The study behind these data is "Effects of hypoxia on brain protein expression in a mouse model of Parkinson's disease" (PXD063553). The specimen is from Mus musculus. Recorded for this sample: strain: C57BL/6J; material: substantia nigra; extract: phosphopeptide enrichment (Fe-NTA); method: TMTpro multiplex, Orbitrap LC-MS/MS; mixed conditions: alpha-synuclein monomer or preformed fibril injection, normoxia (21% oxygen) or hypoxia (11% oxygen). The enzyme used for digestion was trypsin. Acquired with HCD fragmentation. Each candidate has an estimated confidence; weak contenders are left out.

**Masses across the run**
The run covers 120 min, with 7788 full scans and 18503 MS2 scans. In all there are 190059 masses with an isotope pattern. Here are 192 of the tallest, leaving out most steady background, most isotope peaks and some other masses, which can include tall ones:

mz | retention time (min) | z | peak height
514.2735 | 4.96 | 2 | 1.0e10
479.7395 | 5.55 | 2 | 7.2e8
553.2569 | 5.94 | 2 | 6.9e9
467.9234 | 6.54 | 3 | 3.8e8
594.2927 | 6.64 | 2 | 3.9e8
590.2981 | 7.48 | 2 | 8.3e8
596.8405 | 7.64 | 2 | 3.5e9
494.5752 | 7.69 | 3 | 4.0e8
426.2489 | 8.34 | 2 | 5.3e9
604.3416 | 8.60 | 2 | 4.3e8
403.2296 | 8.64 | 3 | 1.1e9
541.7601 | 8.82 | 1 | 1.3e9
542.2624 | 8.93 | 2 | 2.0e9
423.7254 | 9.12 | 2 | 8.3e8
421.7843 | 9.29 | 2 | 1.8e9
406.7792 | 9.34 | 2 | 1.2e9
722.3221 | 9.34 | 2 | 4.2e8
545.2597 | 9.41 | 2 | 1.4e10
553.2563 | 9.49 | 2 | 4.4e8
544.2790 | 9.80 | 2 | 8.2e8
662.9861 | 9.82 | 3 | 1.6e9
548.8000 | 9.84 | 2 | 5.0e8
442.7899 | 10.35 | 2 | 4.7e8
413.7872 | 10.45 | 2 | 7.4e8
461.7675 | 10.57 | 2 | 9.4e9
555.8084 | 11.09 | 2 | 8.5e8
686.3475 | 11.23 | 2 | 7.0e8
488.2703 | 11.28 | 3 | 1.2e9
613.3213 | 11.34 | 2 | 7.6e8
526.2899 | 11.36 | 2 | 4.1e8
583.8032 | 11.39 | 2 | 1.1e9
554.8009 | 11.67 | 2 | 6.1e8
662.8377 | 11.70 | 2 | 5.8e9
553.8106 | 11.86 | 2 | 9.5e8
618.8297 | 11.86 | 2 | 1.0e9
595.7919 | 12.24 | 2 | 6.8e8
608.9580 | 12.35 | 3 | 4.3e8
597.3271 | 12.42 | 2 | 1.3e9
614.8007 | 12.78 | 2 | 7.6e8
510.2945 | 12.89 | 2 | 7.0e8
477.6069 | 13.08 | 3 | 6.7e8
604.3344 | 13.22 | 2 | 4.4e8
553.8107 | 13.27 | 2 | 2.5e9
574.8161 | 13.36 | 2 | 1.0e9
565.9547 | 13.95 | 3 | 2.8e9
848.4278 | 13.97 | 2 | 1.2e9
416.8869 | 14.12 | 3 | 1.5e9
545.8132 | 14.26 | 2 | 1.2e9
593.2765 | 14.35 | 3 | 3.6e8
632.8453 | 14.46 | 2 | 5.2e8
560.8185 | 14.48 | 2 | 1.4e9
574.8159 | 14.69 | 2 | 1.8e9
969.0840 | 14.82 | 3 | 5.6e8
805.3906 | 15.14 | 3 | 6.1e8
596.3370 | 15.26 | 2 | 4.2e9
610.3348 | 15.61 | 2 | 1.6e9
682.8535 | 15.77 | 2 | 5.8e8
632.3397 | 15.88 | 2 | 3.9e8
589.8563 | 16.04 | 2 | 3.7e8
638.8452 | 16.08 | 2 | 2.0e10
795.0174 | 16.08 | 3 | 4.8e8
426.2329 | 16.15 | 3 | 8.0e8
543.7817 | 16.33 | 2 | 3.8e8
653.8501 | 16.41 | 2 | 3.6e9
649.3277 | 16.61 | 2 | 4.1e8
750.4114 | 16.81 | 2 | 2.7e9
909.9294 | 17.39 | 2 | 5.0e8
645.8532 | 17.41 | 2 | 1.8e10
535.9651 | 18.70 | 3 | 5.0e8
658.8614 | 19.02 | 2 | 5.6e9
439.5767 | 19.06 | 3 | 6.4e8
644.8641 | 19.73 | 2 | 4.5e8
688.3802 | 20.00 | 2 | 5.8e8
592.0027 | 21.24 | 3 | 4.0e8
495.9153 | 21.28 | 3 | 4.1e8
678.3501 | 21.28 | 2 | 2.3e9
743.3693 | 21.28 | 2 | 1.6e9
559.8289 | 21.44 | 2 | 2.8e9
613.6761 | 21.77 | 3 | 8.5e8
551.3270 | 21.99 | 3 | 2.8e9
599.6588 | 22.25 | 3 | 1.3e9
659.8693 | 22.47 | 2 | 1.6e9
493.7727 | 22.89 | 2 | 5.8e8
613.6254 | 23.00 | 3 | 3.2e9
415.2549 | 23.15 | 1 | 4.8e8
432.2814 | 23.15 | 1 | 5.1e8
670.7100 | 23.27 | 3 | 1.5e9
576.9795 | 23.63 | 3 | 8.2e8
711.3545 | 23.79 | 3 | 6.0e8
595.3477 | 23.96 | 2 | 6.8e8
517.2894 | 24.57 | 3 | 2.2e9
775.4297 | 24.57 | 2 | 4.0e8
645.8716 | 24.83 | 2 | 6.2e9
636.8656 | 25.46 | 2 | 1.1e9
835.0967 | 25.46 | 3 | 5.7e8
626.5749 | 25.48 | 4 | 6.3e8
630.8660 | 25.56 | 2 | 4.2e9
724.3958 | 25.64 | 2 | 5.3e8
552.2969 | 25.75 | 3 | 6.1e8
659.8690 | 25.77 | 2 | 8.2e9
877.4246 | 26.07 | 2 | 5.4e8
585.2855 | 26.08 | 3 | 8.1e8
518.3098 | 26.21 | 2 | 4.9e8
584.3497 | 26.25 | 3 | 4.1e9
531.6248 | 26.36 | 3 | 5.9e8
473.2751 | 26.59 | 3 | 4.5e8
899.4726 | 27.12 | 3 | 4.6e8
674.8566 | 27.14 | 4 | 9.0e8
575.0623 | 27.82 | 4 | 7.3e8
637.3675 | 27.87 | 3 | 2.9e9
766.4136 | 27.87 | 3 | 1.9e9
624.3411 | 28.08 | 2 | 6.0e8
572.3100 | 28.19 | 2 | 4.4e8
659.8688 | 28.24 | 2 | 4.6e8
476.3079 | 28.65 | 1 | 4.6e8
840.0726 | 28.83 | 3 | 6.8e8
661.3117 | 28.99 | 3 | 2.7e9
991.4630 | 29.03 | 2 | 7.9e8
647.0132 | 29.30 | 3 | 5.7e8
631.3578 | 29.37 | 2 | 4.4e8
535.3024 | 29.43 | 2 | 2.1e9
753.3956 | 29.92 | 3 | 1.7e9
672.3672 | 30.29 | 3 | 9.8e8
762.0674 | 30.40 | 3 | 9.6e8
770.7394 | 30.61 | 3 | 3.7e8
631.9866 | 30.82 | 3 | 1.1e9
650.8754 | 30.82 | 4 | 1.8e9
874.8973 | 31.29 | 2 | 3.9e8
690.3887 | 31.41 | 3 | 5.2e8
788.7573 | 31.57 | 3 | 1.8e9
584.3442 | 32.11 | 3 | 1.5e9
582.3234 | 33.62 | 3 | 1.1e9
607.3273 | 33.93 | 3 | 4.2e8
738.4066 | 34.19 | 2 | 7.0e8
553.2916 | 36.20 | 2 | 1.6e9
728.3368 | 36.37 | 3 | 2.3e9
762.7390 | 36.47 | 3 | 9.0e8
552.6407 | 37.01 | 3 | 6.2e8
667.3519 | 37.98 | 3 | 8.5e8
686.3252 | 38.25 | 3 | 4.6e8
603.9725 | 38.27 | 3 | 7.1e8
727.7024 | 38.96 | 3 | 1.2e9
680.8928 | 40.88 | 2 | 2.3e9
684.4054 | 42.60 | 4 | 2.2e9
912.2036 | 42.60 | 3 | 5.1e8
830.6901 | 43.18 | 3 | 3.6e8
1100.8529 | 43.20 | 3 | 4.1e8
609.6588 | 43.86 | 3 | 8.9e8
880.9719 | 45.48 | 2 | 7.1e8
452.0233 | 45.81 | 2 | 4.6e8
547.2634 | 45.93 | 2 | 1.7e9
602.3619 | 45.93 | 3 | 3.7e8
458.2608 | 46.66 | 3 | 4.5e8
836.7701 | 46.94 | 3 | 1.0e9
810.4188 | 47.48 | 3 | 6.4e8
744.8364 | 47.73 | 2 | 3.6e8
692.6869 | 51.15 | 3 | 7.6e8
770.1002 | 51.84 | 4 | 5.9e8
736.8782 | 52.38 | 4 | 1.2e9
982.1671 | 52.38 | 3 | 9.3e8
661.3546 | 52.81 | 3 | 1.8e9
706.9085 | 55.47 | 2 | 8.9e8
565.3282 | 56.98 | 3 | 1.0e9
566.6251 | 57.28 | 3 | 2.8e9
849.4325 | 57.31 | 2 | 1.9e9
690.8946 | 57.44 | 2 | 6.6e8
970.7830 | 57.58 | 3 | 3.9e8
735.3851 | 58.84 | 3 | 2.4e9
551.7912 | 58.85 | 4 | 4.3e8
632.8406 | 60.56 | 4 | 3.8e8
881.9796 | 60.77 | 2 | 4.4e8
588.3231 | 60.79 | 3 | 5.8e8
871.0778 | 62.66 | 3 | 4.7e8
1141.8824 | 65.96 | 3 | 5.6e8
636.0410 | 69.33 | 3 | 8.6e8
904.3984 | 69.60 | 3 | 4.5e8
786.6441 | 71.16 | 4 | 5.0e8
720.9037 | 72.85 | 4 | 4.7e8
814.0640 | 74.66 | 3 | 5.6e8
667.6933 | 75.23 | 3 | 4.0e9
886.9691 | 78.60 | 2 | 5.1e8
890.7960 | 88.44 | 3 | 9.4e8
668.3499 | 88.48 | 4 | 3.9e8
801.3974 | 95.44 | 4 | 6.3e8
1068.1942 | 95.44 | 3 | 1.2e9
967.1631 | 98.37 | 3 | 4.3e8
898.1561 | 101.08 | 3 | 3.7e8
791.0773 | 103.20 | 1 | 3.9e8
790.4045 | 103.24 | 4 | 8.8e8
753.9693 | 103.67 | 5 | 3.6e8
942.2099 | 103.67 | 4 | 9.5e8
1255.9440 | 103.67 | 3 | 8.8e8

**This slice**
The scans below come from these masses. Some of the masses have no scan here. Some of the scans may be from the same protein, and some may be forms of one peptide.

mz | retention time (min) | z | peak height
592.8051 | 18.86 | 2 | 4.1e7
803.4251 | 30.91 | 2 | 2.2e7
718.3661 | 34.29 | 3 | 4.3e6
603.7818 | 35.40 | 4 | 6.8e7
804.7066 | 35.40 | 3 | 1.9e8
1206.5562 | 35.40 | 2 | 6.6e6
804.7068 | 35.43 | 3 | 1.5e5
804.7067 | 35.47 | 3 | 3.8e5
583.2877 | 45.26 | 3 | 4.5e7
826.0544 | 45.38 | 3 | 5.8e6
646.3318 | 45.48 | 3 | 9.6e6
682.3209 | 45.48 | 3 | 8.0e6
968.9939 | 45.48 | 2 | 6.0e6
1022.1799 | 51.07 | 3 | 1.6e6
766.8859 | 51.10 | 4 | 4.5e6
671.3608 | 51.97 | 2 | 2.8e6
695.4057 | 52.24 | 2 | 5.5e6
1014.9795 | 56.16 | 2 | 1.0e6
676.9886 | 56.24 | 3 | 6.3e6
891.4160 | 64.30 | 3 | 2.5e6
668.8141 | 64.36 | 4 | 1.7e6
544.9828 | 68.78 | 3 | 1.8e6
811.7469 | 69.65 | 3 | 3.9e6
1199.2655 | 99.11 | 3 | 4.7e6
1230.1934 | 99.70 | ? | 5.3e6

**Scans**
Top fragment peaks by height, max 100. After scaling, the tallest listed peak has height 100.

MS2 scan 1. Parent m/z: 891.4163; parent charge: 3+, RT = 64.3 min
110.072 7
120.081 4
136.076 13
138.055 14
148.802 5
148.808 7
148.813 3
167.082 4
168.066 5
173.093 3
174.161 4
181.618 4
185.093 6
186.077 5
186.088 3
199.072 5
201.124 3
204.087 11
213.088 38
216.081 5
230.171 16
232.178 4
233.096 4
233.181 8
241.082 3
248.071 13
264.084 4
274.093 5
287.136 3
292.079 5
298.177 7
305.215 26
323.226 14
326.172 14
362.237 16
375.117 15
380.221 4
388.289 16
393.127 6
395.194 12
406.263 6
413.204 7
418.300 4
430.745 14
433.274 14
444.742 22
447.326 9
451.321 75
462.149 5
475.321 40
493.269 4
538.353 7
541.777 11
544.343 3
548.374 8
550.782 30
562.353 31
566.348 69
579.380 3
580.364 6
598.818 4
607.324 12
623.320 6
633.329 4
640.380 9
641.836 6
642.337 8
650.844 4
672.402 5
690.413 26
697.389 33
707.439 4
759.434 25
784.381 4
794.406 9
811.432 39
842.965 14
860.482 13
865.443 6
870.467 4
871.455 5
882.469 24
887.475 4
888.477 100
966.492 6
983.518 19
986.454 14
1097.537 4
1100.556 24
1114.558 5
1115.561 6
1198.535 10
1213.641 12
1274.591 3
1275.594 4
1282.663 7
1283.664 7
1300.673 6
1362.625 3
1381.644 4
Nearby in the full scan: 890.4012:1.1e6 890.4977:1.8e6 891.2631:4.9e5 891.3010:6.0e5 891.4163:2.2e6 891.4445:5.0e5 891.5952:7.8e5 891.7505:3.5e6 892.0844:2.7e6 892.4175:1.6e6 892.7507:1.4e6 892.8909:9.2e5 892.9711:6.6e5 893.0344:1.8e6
Ranking: {"(+304.21)-GISQS(+79.97)EPDLSC(+57.02)MTANMDK(+304.21)": "confident, 99%"}
Annotated peaks:
* 173.093 = int TA
* 185.093 = int PD-CO
* 186.088 = int AN
* 201.124 = int IS
* 213.088 = int PD
* 233.096 = int MT
* 248.071 = int SC(+57.02)
* 264.084 = int C(+57.02)M-CO
* 287.136 = int TAN
* 292.079 = int C(+57.02)M
* 305.215 = cleaved tag
* 326.172 = int PDL
* 362.237 = b1
* 375.117 = int C(+57.02)MT-H2O
* 393.127 = int C(+57.02)MT
* 413.204 = int PDLS
* 447.326 = a2
* 451.321 = y1
* 475.321 = b2
* 544.343 = b3-H2O
* 562.353 = b3
* 566.348 = y2
* 672.402 = b4-H2O
* 690.413 = b4
* 697.389 = y3
* 759.434 = b5-H3PO4
* 794.406 = y4-NH3
* 811.432 = y4
* 865.443 = y5-NH3
* 882.469 = y5
* 888.477 = b6-H3PO4
* 966.492 = y6-NH3
* 983.518 = y6
* 986.454 = b6
* 1097.537 = y7-NH3
* 1100.556 = b8-H3PO4
* 1114.558 = y7
* 1115.561 = y7 M+1
* 1198.535 = b8
* 1213.641 = b9-H3PO4
* 1274.591 = y8
* 1275.594 = y8 M+1
* 1300.673 = b10-H3PO4

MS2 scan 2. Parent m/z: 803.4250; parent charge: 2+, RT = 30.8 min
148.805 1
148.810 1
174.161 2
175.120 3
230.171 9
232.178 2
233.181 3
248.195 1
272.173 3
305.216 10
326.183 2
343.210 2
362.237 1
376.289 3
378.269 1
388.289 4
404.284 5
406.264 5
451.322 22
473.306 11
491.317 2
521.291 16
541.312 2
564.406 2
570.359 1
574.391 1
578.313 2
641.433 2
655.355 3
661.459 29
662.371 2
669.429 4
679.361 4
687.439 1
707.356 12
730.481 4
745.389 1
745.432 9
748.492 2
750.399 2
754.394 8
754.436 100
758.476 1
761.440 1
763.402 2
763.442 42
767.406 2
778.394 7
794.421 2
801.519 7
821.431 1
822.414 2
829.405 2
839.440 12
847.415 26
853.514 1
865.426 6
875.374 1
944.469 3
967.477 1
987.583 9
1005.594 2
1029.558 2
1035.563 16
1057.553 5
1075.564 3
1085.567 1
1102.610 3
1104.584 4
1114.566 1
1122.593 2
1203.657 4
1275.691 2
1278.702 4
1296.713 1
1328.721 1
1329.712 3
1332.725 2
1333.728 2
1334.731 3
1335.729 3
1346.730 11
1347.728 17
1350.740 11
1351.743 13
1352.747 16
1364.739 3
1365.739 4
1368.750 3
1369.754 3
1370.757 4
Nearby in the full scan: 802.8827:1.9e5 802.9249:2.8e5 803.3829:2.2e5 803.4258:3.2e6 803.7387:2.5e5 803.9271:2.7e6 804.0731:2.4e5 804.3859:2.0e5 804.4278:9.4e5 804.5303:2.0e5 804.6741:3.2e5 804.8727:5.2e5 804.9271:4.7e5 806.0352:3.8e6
Ranking: {"(+304.21)-TDGEAS(+79.97)PLK(+304.21)": "confident, 99%"}
Annotated peaks:
* 305.216 = cleaved tag
* 378.269 = a1
* 406.264 = b1
* 451.322 = y1
* 521.291 = b2
* 564.406 = y2
* 578.313 = b3
* 661.459 = y3
* 679.361 = a4
* 707.356 = b4
* 730.481 = y4-H3PO4
* 750.399 = a5
* 754.436 = p-H3PO4++
* 778.394 = b5
* 794.421 = p-H2O++
* 801.519 = y5-H3PO4
* 847.415 = b6-H3PO4
* 944.469 = b7-H3PO4
* 987.583 = y7-H3PO4
* 1057.553 = b8-H3PO4
* 1085.567 = y7
* 1102.610 = y8-H3PO4

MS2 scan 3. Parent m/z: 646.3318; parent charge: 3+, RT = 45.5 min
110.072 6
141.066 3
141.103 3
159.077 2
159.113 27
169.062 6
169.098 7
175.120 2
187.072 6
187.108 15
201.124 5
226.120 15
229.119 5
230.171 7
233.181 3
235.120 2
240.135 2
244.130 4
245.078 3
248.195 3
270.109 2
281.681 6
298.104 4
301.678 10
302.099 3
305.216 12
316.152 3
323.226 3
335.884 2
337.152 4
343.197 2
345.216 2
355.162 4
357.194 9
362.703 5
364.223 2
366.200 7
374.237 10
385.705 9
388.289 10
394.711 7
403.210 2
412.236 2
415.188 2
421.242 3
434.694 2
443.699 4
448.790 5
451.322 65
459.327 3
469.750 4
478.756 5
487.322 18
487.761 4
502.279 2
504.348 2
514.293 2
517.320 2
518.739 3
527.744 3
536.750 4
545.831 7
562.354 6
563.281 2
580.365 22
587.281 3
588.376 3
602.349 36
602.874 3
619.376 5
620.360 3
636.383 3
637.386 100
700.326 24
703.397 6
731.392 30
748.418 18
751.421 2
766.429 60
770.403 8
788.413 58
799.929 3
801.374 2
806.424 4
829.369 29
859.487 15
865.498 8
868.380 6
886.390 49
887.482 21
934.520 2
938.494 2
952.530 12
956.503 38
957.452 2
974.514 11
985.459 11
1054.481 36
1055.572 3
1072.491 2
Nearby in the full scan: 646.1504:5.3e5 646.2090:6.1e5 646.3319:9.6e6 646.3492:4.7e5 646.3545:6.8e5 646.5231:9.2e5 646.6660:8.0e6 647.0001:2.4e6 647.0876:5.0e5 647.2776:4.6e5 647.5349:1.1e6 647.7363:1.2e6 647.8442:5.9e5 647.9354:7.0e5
Ranking: {"(+304.21)-S(+79.97)LDEGVSVEGEK(+304.21)": "confident, 99%"}
Annotated peaks:
* 159.077 = int EG-CO
* 159.113 = int VS-CO
* 169.062 = int EG-H2O
* 169.098 = int VS-H2O
* 187.072 = int EG
* 187.108 = int VS
* 201.124 = int LD-CO
* 226.120 = int GVS-H2O
* 229.119 = int LD
* 244.130 = int GVS
* 245.078 = int DE
* 281.681 = y2-H2O++
* 302.099 = int DEG
* 305.216 = cleaved tag
* 316.152 = int SVE
* 343.197 = int GVSV
* 451.322 = y1
* 487.322 = b2-H3PO4
* 562.354 = y2-H2O
* 580.365 = y2
* 602.349 = b3-H3PO4
* 619.376 = y3-H2O
* 620.360 = y3-NH3
* 637.386 = y3
* 700.326 = b3
* 731.392 = b4-H3PO4
* 748.418 = y4-H2O
* 766.429 = y4
* 788.413 = b5-H3PO4
* 801.374 = a4
* 829.369 = b4
* 865.498 = y5
* 868.380 = b5-H2O
* 886.390 = b5
* 887.482 = b6-H3PO4
* 934.520 = y6-H2O
* 952.530 = y6
* 974.514 = b7-H3PO4
* 985.459 = b6
* 1054.481 = b7-H2O
* 1072.491 = b7

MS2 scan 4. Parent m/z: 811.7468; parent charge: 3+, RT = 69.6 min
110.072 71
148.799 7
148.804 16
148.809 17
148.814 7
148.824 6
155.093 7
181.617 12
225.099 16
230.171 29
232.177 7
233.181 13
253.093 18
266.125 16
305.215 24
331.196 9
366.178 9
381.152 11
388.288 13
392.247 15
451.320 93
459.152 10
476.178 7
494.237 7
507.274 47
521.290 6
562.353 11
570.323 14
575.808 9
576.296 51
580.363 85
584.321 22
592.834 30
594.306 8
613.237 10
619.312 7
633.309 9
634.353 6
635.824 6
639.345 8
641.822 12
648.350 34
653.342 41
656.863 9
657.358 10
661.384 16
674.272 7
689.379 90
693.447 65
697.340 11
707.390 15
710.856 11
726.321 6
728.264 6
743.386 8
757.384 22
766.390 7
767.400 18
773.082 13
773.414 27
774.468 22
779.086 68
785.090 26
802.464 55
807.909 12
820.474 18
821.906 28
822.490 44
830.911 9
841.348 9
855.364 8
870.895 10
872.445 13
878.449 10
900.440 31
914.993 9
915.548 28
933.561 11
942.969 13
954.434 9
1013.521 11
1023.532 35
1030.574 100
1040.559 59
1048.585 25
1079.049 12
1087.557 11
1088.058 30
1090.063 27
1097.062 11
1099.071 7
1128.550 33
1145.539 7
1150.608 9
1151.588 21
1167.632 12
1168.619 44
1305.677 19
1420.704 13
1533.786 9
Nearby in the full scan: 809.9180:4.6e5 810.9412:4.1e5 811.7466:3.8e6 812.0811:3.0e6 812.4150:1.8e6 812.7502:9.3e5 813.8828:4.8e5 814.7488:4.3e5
Ranking: {"(+304.21)-EEAEHY(+79.97)QNLLELEK(+304.21)": "possible, 45%", "(+304.21)-EEAEHY(+79.97)QNLLEELK(+304.21)": "unlikely, 30%"}
Annotated peaks, assuming the first:
* 110.072 = Imm-H
* 305.215 = cleaved tag
* 451.320 = y1
* 562.353 = y2-H2O
* 580.363 = y2
* 693.447 = y3
* 767.400 = y9++
* 779.086 = p-H3PO4+++
* 822.490 = y4
* 870.895 = b11++
* 872.445 = a5
* 900.440 = b5
* 1533.786 = y9

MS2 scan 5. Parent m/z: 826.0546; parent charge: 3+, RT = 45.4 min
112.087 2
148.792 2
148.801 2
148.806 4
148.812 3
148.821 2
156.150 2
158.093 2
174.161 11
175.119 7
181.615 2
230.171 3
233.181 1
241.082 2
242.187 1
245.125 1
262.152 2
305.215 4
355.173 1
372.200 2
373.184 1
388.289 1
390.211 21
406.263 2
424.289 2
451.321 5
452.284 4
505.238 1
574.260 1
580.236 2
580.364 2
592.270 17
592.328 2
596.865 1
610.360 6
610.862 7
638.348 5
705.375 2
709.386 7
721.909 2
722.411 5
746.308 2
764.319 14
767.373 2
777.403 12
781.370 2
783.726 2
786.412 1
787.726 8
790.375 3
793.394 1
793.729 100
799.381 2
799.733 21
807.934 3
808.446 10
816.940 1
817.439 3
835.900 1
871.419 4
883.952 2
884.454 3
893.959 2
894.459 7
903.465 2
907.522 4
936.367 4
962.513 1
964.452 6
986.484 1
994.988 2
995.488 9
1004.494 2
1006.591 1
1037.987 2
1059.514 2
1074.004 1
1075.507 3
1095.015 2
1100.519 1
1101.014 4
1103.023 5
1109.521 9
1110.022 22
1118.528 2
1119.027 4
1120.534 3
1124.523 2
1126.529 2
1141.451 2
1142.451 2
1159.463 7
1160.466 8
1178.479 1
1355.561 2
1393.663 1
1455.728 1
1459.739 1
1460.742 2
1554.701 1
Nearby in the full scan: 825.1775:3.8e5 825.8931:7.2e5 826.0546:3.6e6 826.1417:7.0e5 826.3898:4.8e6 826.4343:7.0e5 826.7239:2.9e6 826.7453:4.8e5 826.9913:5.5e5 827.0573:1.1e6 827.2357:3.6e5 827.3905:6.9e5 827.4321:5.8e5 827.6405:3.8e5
Ranking: {"(+304.21)-FGEAVVVGRPGS(+79.97)GDGDSDQSR": "confident, 99%"}
Annotated peaks:
* 112.087 = Imm-R-NH3
* 158.093 = y1-NH3
* 175.119 = y1
* 245.125 = y2-NH3
* 262.152 = y2
* 305.215 = cleaved tag
* 372.200 = y3-H2O
* 373.184 = y3-NH3
* 390.211 = y3
* 424.289 = a1
* 452.284 = b1
* 505.238 = y4
* 574.260 = y5-H2O
* 580.236 = y12-H3PO4++
* 592.270 = y5
* 610.360 = b9++
* 610.862 = b9++ M+1
* 638.348 = b3
* 709.386 = b4
* 721.909 = b12-H3PO4++
* 746.308 = y7-H2O
* 764.319 = y7
* 793.394 = p-H3PO4+++
* 807.934 = b14-H3PO4++
* 893.959 = b16-H3PO4++
* 907.522 = b6
* 936.367 = y9
* 994.988 = b18-H3PO4++
* 1006.591 = b7
* 1159.463 = y12-H3PO4
* 1160.466 = y12-H3PO4 M+1

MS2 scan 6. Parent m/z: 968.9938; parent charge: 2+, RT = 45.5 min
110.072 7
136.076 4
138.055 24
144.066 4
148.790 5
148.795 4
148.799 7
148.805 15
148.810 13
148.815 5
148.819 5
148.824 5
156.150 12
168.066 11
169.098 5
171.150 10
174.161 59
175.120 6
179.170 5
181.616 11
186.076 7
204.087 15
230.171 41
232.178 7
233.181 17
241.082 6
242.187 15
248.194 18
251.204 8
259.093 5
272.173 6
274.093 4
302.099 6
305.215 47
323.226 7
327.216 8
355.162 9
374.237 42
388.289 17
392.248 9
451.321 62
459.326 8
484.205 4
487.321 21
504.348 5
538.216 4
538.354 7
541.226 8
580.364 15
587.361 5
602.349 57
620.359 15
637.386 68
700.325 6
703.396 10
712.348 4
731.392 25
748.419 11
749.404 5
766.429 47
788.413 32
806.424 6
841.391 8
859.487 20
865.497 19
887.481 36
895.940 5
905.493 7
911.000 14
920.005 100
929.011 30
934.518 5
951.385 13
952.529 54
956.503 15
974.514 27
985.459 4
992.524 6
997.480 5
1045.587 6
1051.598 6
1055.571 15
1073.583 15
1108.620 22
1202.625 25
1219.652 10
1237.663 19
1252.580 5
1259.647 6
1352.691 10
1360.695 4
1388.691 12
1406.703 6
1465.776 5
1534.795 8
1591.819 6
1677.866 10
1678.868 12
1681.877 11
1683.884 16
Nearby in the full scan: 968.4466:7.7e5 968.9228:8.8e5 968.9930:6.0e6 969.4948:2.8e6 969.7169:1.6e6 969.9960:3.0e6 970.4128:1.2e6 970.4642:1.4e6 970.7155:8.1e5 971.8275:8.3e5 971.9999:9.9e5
The same neutral mass as scan 3, at another charge and at about the same time. Recurring here: that scan's b3, b6, y1, y2, y3, y4, y5 and y6.
Ranking: {"(+304.21)-S(+79.97)LDEGVSVEGEK(+304.21)": "confident, 99%"}
Annotated peaks:
* 302.099 = int DEG
* 305.215 = cleaved tag
* 451.321 = y1
* 487.321 = b2-H3PO4
* 580.364 = y2
* 602.349 = b3-H3PO4
* 620.359 = y3-NH3
* 637.386 = y3
* 700.325 = b3
* 731.392 = b4-H3PO4
* 748.419 = y4-H2O
* 749.404 = y4-NH3
* 766.429 = y4
* 788.413 = b5-H3PO4
* 865.497 = y5
* 887.481 = b6-H3PO4
* 920.005 = p-H3PO4++
* 934.518 = y6-H2O
* 952.529 = y6
* 974.514 = b7-H3PO4
* 985.459 = b6
* 1051.598 = y7
* 1073.583 = b8-H3PO4
* 1108.620 = y8
* 1202.625 = b9-H3PO4
* 1219.652 = y9-H2O
* 1237.663 = y9
* 1259.647 = b10-H3PO4
* 1352.691 = y10
* 1388.691 = b11-H3PO4
* 1465.776 = y11

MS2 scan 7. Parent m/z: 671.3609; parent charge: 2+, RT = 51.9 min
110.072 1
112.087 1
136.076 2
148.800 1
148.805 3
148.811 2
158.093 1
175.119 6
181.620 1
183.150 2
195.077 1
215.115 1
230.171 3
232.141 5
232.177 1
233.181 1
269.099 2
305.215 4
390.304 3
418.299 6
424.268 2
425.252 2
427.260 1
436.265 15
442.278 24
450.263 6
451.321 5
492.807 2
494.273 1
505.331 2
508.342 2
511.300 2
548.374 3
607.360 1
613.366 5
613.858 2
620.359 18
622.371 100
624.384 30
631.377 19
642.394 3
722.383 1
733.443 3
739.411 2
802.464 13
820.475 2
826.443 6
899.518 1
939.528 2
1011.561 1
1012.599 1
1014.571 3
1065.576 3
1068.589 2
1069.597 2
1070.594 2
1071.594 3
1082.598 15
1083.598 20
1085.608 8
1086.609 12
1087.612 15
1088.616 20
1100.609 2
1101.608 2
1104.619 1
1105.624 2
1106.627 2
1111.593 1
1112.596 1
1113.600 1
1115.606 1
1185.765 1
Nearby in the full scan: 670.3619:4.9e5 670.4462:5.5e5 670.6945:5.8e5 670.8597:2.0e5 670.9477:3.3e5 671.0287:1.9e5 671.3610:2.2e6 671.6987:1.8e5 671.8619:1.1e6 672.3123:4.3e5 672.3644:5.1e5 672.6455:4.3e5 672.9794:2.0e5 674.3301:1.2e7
Ranking: {"(+304.21)-LSDIS(+79.97)PIGR": "confident, 99%"}
Annotated peaks:
* 112.087 = Imm-R-NH3
* 158.093 = y1-NH3
* 175.119 = y1
* 215.115 = y2-NH3
* 232.141 = y2
* 305.215 = cleaved tag
* 390.304 = a1
* 418.299 = b1
* 424.268 = y4-H2O
* 425.252 = y4-NH3
* 442.278 = y4
* 505.331 = b2
* 511.300 = y5-H3PO4
* 620.359 = b3
* 622.371 = p-H3PO4++
* 624.384 = y6-H3PO4
* 733.443 = b4
* 739.411 = y7-H3PO4
* 802.464 = b5-H3PO4
* 826.443 = y8-H3PO4
* 899.518 = b6-H3PO4
* 1012.599 = b7-H3PO4

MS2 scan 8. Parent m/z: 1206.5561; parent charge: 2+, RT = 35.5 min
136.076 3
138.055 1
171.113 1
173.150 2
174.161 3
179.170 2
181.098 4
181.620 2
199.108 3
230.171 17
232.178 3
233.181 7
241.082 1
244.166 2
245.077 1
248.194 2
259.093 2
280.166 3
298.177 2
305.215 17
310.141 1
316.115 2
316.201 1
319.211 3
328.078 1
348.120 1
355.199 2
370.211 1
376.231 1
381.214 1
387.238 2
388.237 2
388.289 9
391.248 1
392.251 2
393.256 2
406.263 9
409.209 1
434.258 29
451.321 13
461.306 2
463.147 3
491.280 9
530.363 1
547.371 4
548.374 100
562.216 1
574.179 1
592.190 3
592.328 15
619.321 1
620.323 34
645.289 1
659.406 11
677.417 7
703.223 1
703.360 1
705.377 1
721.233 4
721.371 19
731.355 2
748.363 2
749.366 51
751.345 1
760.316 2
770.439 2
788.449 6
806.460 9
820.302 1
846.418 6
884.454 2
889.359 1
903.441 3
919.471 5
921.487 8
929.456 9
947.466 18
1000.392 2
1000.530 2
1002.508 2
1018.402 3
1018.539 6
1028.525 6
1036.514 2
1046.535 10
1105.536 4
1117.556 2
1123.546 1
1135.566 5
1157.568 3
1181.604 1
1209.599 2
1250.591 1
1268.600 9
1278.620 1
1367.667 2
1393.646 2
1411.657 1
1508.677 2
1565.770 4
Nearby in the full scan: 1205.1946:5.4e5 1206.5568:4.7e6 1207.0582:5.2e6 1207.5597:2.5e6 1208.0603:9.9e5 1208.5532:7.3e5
Ranking: {"(+304.21)-EGEEPTVYS(+79.97)DDEEPK(+304.21)": "confident, 99%"}
Annotated peaks:
* 136.076 = Imm-Y
* 171.113 = int PT-CO
* 181.098 = int PT-H2O
* 199.108 = int PT
* 241.082 = int EE-H2O
* 245.077 = int DE
* 259.093 = int EE
* 280.166 = int PTV-H2O
* 298.177 = int PTV
* 305.215 = cleaved tag
* 316.115 = int GEE
* 406.263 = a1
* 434.258 = b1
* 451.321 = y1
* 491.280 = b2
* 530.363 = y2-H2O
* 548.374 = y2
* 592.328 = a3
* 620.323 = b3
* 659.406 = y3-H2O
* 677.417 = y3
* 721.371 = a4
* 731.355 = b4-H2O
* 749.366 = b4
* 788.449 = y4-H2O
* 806.460 = y4
* 846.418 = b5
* 919.471 = a6
* 921.487 = y5
* 929.456 = b6-H2O
* 947.466 = b6
* 1018.539 = a7
* 1028.525 = b7-H2O
* 1036.514 = y6
* 1046.535 = b7
* 1105.536 = y7-H3PO4
* 1157.568 = p-H3PO4++
* 1181.604 = a8
* 1209.599 = b8
* 1268.600 = y8-H3PO4
* 1278.620 = b9-H3PO4
* 1367.667 = y9-H3PO4
* 1393.646 = b10-H3PO4
* 1508.677 = b11-H3PO4
* 1565.770 = y11-H3PO4

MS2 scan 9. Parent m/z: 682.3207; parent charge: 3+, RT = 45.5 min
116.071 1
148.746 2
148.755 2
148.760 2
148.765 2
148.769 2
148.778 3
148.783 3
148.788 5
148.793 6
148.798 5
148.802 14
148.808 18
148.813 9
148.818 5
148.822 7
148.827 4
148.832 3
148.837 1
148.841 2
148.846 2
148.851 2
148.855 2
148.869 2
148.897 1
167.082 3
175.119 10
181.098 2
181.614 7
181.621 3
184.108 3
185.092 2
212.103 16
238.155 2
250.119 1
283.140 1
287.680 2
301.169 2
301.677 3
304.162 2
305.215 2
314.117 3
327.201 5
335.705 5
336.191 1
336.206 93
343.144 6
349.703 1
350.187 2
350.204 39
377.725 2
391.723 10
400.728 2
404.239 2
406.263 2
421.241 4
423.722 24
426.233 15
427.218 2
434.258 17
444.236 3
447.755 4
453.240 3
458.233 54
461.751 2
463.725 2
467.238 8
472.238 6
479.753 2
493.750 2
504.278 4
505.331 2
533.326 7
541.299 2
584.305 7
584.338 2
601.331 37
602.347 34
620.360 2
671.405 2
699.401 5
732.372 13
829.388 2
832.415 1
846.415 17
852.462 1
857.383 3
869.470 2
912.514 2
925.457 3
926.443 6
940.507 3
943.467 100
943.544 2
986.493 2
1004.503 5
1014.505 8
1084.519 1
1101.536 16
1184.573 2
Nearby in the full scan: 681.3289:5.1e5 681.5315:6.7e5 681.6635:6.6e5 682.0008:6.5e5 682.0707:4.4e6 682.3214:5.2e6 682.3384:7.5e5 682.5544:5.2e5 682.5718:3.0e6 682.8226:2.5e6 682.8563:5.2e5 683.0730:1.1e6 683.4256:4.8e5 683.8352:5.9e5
Ranking: {"(+304.21)-EVS(+79.97)PM(+15.99)SAPNMPSIER": "confident, 99%"}
Annotated peaks:
* 175.119 = y1
* 283.140 = int APN
* 301.169 = y5++
* 304.162 = y2
* 305.215 = cleaved tag
* 343.144 = int PNM
* 406.263 = a1
* 427.218 = int PSIE
* 434.258 = b1
* 463.725 = y8-NH3++
* 472.238 = y8++
* 504.278 = y4
* 505.331 = a2
* 533.326 = b2
* 584.305 = y5-NH3
* 601.331 = y5
* 602.347 = b3-H3PO4
* 699.401 = b4-H3PO4
* 732.372 = y6
* 829.388 = y7-NH3
* 846.415 = y7
* 925.457 = y8-H2O
* 926.443 = y8-NH3
* 943.467 = y8
* 1004.503 = b7-H3PO4
* 1014.505 = y9
* 1084.519 = y10-NH3
* 1101.536 = y10
* 1184.573 = y11-CH4SO

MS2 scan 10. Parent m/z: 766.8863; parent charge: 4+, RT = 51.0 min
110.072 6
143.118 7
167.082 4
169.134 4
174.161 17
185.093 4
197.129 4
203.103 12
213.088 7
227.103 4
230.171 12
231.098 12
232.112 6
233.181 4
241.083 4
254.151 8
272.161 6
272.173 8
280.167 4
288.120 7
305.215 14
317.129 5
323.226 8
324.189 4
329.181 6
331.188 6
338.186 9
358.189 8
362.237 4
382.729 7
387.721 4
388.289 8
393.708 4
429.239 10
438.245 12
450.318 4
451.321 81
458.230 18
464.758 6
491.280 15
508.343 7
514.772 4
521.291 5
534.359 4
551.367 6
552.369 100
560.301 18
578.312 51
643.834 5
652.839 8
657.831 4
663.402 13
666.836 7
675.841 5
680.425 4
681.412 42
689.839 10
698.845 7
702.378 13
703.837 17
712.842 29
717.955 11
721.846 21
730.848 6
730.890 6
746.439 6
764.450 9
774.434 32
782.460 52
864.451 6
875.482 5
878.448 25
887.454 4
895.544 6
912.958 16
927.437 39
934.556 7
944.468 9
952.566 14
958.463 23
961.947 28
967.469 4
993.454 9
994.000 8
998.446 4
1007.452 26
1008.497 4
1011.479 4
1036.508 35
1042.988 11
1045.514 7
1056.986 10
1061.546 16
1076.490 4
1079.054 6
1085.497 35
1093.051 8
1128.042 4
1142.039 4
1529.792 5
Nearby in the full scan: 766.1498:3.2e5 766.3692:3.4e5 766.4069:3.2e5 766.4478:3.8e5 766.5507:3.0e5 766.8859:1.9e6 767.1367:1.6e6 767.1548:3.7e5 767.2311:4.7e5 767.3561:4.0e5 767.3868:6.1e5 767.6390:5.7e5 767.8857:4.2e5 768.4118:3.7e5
Ranking: {"(+304.21)-GESPVTADVSRGS(+79.97)PEC(+57.02)VGLTETK(+304.21)": "confident, 98%"}
Annotated peaks:
* 167.082 = int SP-H2O
* 169.134 = int PV-CO
* 185.093 = int SP
* 197.129 = int PV
* 203.103 = int TE-CO
* 213.088 = int TE-H2O
* 227.103 = int PE
* 231.098 = int TE
* 254.151 = int VTA-H2O
* 272.161 = int VTA
* 288.120 = int TAD
* 305.215 = cleaved tag
* 317.129 = int C(+57.02)VG
* 362.237 = b1
* 382.729 = y4-H2O++
* 451.321 = y1
* 491.280 = b2
* 534.359 = y2-H2O
* 552.369 = y2
* 560.301 = b3-H2O
* 578.312 = b3
* 663.402 = y3-H2O
* 681.412 = y3
* 702.378 = b11++
* 730.890 = b12++
* 746.439 = a5
* 764.450 = y4-H2O
* 774.434 = b5
* 782.460 = y4
* 875.482 = b6
* 878.448 = b15-H3PO4++
* 895.544 = y5
* 927.437 = b15++
* 934.556 = y6-H2O
* 952.566 = y6
* 958.463 = b16-H3PO4++
* 998.446 = b16-H2O++
* 1007.452 = b16++
* 1036.508 = b18-H3PO4++
* 1056.986 = b17++
* 1061.546 = b8
* 1076.490 = b18-H2O++
* 1085.497 = b18++
* 1093.051 = b19-H3PO4++
* 1142.039 = b19++
* 1529.792 = b13-H3PO4

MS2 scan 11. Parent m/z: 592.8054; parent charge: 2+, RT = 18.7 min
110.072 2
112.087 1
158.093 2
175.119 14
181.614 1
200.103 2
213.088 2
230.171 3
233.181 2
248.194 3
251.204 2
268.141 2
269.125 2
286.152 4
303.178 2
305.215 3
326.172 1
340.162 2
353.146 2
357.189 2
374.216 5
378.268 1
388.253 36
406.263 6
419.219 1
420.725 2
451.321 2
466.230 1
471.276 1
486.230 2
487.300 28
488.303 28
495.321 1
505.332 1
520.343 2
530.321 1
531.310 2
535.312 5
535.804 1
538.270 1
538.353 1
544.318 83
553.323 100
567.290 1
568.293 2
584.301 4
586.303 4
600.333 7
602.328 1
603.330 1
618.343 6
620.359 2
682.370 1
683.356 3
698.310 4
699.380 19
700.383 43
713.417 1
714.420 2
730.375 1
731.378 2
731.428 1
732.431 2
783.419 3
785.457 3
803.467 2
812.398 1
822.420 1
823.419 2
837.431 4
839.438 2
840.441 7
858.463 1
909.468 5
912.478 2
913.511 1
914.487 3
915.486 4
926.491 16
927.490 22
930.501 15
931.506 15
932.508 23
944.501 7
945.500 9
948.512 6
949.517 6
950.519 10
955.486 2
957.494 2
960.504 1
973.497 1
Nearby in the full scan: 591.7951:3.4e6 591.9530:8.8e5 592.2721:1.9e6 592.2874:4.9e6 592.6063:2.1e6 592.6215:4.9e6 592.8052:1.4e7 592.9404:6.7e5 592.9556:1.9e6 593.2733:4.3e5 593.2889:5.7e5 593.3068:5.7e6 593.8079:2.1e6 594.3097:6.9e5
Ranking: {"(+304.21)-T(+79.97)PDIAQR": "probable, 90%"}
Annotated peaks:
* 112.087 = Imm-R-NH3
* 158.093 = y1-NH3
* 175.119 = y1
* 286.152 = y2-NH3
* 303.178 = y2
* 305.215 = cleaved tag
* 357.189 = y3-NH3
* 374.216 = y3
* 486.230 = b1
* 487.300 = y4
* 600.333 = b3-H3PO4
* 602.328 = y5
* 698.310 = b3
* 699.380 = y6
* 713.417 = b4-H3PO4

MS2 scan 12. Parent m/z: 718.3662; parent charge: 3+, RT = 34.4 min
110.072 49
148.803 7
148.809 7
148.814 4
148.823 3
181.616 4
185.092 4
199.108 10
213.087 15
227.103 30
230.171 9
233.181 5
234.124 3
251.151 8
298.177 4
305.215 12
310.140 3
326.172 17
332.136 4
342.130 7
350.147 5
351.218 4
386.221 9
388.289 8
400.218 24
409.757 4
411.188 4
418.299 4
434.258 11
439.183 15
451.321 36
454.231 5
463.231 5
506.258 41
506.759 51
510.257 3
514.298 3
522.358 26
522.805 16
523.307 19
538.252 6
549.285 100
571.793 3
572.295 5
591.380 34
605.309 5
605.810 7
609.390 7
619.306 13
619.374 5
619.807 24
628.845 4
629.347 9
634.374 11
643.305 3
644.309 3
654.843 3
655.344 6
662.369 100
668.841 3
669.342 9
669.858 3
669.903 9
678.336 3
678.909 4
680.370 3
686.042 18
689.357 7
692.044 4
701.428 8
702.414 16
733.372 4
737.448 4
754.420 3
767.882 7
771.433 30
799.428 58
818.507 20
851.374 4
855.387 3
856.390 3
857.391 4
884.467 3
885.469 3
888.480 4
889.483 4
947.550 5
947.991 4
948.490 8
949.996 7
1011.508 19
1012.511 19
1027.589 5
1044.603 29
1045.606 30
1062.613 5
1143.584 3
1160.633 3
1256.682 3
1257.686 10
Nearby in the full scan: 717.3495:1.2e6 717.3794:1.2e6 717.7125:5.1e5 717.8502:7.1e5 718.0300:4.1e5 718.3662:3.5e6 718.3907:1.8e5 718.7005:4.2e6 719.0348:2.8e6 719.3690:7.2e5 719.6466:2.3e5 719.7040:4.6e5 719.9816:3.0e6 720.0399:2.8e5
Ranking: {"(+304.21)-EDLHPDPEVQS(+79.97)AK(+304.21)": "confident, 99%"}
Annotated peaks:
* 110.072 = Imm-H
* 185.092 = int PD-CO
* 199.108 = int PE-CO
* 213.087 = int PD
* 227.103 = int PE
* 251.151 = int LH
* 305.215 = cleaved tag
* 310.140 = int PDP
* 326.172 = int PEV
* 342.130 = int DPE
* 350.147 = int HPD
* 400.218 = b4++
* 409.757 = y5-H3PO4++
* 434.258 = b1
* 439.183 = int PDPE
* 451.321 = y1
* 454.231 = int PEVQ
* 463.231 = int DLHP
* 506.258 = b6++
* 506.759 = b6++ M+1
* 522.358 = y2
* 522.805 = y7-H3PO4++
* 523.307 = y7-H3PO4++ M+1
* 538.252 = int PDPEV
* 549.285 = b2
* 571.793 = y7++
* 591.380 = y3-H3PO4
* 619.306 = b8++
* 628.845 = y9-H3PO4++
* 634.374 = a3
* 662.369 = b3
* 668.841 = b9++
* 689.357 = y3
* 771.433 = a4
* 799.428 = b4
* 818.507 = y5-H3PO4
* 947.550 = y6-H3PO4
* 1011.508 = b6
* 1012.511 = b6 M+1
* 1044.603 = y7-H3PO4
* 1045.606 = y7-H3PO4 M+1
* 1256.682 = y9-H3PO4

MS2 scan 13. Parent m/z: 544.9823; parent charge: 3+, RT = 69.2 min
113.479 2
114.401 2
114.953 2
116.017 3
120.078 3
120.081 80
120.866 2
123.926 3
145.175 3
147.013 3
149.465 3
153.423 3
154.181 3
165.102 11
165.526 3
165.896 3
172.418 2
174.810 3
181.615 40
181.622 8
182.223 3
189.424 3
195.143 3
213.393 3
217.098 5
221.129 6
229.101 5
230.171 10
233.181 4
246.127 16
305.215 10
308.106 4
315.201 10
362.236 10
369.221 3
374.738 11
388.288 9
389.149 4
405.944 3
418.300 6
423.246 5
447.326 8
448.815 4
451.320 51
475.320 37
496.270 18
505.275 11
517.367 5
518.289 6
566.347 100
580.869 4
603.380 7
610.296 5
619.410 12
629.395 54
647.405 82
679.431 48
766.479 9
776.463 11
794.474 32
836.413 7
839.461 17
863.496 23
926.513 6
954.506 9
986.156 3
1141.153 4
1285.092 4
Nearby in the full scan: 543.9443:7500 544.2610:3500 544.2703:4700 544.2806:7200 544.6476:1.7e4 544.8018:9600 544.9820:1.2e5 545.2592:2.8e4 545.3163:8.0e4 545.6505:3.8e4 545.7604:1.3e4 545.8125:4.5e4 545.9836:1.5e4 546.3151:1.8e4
Ranking: {"(+304.21)-GLATFC(+57.02)LDK(+304.21)": "confident, 99%"}
Annotated peaks:
* 120.081 = Imm-F
* 305.215 = cleaved tag
* 308.106 = int FC(+57.02)
* 362.236 = b1
* 389.149 = int C(+57.02)LD
* 447.326 = a2
* 451.320 = y1
* 475.320 = b2
* 566.347 = y2
* 619.410 = a4
* 629.395 = b4-H2O
* 647.405 = b4
* 679.431 = y3
* 766.479 = a5
* 776.463 = b5-H2O
* 794.474 = b5
* 839.461 = y4
* 926.513 = a6
* 954.506 = b6

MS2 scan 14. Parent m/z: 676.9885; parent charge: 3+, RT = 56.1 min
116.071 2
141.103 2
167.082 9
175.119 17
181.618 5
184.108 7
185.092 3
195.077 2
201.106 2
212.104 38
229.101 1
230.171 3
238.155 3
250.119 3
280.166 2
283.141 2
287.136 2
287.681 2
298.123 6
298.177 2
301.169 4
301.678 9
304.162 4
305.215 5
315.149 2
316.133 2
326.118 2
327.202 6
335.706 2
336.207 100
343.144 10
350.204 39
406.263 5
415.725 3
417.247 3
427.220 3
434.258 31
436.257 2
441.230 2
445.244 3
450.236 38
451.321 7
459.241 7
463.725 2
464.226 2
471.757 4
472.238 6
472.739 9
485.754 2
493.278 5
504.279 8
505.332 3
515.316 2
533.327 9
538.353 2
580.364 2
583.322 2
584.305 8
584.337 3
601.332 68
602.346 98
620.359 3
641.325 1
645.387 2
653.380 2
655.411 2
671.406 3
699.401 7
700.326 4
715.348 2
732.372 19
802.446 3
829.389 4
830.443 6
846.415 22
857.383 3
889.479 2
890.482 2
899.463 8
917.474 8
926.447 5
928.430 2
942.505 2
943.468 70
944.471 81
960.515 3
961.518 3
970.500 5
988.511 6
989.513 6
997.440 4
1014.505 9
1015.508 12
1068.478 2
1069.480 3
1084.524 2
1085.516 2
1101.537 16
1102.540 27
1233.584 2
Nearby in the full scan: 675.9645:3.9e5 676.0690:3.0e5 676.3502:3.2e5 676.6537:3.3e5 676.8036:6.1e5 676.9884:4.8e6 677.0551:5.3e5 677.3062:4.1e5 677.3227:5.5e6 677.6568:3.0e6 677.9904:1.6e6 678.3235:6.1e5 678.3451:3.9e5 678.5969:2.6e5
Relative to scan 9, this peptide measures about 16.00 Da lighter. Shared peaks include scan 9's y5, y5++, y6, y7, y8, y8++, y9 and y10.
Ranking: {"(+304.21)-EVS(+79.97)PMSAPNMPSIER": "confident, 99%"}
Annotated peaks:
* 167.082 = int PS-H2O
* 175.119 = y1
* 184.108 = int PN-CO
* 185.092 = int PS
* 201.106 = int PM-CO
* 212.104 = int PN
* 229.101 = int PM
* 280.166 = int PSI-H2O
* 283.141 = int APN
* 287.136 = y2-NH3
* 298.123 = int PMS-H2O
* 298.177 = int PSI
* 301.169 = y5++
* 304.162 = y2
* 305.215 = cleaved tag
* 316.133 = int PMS
* 343.144 = int PNM
* 406.263 = a1
* 417.247 = y3
* 427.220 = int PSIE
* 434.258 = b1
* 463.725 = y8-NH3++
* 464.226 = y8-NH3++ M+1
* 472.238 = y8++
* 504.279 = y4
* 505.332 = a2
* 515.316 = b2-H2O
* 533.327 = b2
* 583.322 = y5-H2O
* 584.305 = y5-NH3
* 601.332 = y5
* 602.346 = b3-H3PO4
* 699.401 = b4-H3PO4
* 700.326 = b3
* 715.348 = y6-NH3
* 732.372 = y6
* 829.389 = y7-NH3
* 830.443 = b5-H3PO4
* 846.415 = y7
* 917.474 = b6-H3PO4
* 926.447 = y8-NH3
* 943.468 = y8
* 944.471 = y8 M+1
* 988.511 = b7-H3PO4
* 989.513 = b7-H3PO4 M+1
* 997.440 = b6-H2O
* 1014.505 = y9
* 1068.478 = b7-H2O
* 1069.480 = b7-H2O M+1
* 1101.537 = y10

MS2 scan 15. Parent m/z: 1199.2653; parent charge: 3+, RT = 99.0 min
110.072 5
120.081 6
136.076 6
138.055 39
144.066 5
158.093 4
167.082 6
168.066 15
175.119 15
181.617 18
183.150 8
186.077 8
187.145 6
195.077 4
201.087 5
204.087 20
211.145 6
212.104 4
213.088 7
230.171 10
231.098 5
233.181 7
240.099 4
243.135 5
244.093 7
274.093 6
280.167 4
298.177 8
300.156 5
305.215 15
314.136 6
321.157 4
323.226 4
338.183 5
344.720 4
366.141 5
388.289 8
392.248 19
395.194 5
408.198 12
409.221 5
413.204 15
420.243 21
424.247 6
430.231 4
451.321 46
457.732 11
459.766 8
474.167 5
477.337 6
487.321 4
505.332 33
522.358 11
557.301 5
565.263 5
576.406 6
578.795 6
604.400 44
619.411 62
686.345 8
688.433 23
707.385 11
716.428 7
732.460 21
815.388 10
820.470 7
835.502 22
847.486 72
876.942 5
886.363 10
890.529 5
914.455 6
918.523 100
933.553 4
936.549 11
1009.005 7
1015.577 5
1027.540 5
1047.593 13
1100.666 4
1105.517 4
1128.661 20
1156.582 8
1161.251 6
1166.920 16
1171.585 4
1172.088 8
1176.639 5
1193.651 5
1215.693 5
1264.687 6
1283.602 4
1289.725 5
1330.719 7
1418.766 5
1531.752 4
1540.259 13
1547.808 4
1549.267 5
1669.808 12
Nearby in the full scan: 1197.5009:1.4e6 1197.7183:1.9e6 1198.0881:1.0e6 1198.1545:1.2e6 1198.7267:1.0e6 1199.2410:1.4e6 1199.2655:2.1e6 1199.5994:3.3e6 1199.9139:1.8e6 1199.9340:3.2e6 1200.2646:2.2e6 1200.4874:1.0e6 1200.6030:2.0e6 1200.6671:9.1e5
Ranking: {"(+304.21)-SLVQDAPLSDC(+57.02)TETIEGLAEQTFS(+79.97)PAK(+304.21)": "confident, 99%"}
Annotated peaks:
* 120.081 = Imm-F
* 183.150 = int PL-CO
* 201.087 = int AE
* 211.145 = int PL
* 213.088 = int TE-H2O
* 231.098 = int TE
* 243.135 = int IE
* 244.093 = int QD
* 280.167 = int PLS-H2O
* 298.177 = int PLS
* 300.156 = int IEG
* 305.215 = cleaved tag
* 344.720 = y4-H3PO4++
* 392.248 = b1
* 413.204 = int PLSD
* 451.321 = y1
* 477.337 = a2
* 487.321 = b2-H2O
* 505.332 = b2
* 522.358 = y2
* 576.406 = a3
* 604.400 = b3
* 619.411 = y3
* 688.433 = y4-H3PO4
* 732.460 = b4
* 835.502 = y5-H3PO4
* 847.486 = b5
* 890.529 = a6
* 918.523 = b6
* 936.549 = y6-H3PO4
* 1015.577 = b7
* 1100.666 = a8
* 1128.661 = b8
* 1193.651 = y8-H3PO4
* 1215.693 = b9
* 1264.687 = y9-H3PO4
* 1330.719 = b10

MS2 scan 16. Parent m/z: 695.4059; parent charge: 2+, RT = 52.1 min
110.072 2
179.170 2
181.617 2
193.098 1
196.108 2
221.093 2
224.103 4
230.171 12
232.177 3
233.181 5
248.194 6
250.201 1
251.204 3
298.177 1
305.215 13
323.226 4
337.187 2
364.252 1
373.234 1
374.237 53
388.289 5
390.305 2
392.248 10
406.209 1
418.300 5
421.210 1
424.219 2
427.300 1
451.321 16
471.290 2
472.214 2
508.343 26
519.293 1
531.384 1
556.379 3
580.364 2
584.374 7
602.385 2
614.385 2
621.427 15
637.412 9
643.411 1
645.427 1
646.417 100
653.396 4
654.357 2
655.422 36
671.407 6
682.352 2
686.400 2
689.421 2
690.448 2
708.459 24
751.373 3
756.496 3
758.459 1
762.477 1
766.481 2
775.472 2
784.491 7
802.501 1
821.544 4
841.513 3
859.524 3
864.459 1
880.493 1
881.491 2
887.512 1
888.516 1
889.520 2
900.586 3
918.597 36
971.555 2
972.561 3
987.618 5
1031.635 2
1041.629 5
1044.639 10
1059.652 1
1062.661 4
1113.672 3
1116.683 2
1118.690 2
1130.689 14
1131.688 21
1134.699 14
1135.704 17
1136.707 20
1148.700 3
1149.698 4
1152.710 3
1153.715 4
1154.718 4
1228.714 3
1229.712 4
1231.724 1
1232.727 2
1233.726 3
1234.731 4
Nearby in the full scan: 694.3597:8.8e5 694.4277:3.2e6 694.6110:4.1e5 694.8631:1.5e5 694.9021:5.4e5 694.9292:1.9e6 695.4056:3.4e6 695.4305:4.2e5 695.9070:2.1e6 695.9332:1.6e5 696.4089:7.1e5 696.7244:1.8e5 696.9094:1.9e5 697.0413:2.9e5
Ranking: {"(+304.21)-S(+79.97)PLSLGK(+304.21)": "confident, 99%"}
Annotated peaks:
* 298.177 = int PLS
* 305.215 = cleaved tag
* 451.321 = y1
* 471.290 = b2-H3PO4
* 472.214 = b1
* 508.343 = y2
* 584.374 = b3-H3PO4
* 621.427 = y3
* 646.417 = p-H3PO4++
* 654.357 = a3
* 671.407 = b4-H3PO4
* 682.352 = b3
* 686.400 = p-H2O++
* 690.448 = y4-H2O
* 708.459 = y4
* 751.373 = b4-H2O
* 784.491 = b5-H3PO4
* 821.544 = y5
* 841.513 = b6-H3PO4
* 864.459 = b5-H2O
* 900.586 = y6-H2O
* 918.597 = y6

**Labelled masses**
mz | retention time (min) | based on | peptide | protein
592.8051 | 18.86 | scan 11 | (+304.21)-T(+79.97)PDIAQR | Stk39
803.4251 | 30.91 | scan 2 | (+304.21)-TDGEAS(+79.97)PLK(+304.21) | Cacna1e
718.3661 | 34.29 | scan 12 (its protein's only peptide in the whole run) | (+304.21)-EDLHPDPEVQS(+79.97)AK(+304.21) | Chl1 (rests on one peptide)
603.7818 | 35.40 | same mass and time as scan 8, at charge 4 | (+304.21)-EGEEPTVYS(+79.97)DDEEPK(+304.21) | Pgrmc1
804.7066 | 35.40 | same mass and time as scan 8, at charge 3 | (+304.21)-EGEEPTVYS(+79.97)DDEEPK(+304.21) | Pgrmc1
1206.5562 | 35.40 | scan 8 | (+304.21)-EGEEPTVYS(+79.97)DDEEPK(+304.21) | Pgrmc1
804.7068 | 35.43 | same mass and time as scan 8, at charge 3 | (+304.21)-EGEEPTVYS(+79.97)DDEEPK(+304.21) | Pgrmc1
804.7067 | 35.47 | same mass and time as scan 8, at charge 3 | (+304.21)-EGEEPTVYS(+79.97)DDEEPK(+304.21) | Pgrmc1
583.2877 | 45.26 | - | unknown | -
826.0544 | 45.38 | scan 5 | (+304.21)-FGEAVVVGRPGS(+79.97)GDGDSDQSR | Cacna1e
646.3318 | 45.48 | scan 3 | (+304.21)-S(+79.97)LDEGVSVEGEK(+304.21) | Cacna1e
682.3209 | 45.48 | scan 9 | (+304.21)-EVS(+79.97)PM(+15.99)SAPNMPSIER | Cacna1e
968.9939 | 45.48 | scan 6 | (+304.21)-S(+79.97)LDEGVSVEGEK(+304.21) | Cacna1e
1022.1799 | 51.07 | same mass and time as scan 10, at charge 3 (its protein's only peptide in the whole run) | (+304.21)-GESPVTADVSRGS(+79.97)PEC(+57.02)VGLTETK(+304.21) | Stim2 (rests on one peptide)
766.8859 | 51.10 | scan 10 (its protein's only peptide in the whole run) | (+304.21)-GESPVTADVSRGS(+79.97)PEC(+57.02)VGLTETK(+304.21) | Stim2 (rests on one peptide)
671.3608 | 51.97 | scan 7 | (+304.21)-LSDIS(+79.97)PIGR | Kif1b
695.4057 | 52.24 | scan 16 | (+304.21)-S(+79.97)PLSLGK(+304.21) | Cacna1e
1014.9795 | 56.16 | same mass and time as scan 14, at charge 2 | (+304.21)-EVS(+79.97)PMSAPNMPSIER | Cacna1e
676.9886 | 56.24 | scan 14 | (+304.21)-EVS(+79.97)PMSAPNMPSIER | Cacna1e
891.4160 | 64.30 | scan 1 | (+304.21)-GISQS(+79.97)EPDLSC(+57.02)MTANMDK(+304.21) | Cacna1e
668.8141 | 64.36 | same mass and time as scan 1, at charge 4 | (+304.21)-GISQS(+79.97)EPDLSC(+57.02)MTANMDK(+304.21) | Cacna1e
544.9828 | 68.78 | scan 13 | (+304.21)-GLATFC(+57.02)LDK(+304.21) | Pgrmc1 (or a close relative)
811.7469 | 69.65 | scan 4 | (+304.21)-EEAEHY(+79.97)QNLLELEK(+304.21) (only a guess) | -
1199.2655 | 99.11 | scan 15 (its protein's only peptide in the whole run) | (+304.21)-SLVQDAPLSDC(+57.02)TETIEGLAEQTFS(+79.97)PAK(+304.21) | Add1 (rests on one peptide)
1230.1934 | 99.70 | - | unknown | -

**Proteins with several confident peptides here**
- Scans 1, 2, 3, 5, 6, 9, 14 and 16: 6 peptides of Voltage-dependent R-type calcium channel subunit alpha-1E (Cacna1e, Q61290). These scans cover residues 4-24, 735-749, 873-879, 948-959, 1047-1064 and 1094-1102 of its 2272 residues.
- Scans 8 and 13: 2 peptides of Membrane-associated progesterone receptor component 1 (Pgrmc1, O55022). These scans cover residues 124-132 and 173-187 of its 195 residues. 1 of the peptides could also come from a close relative.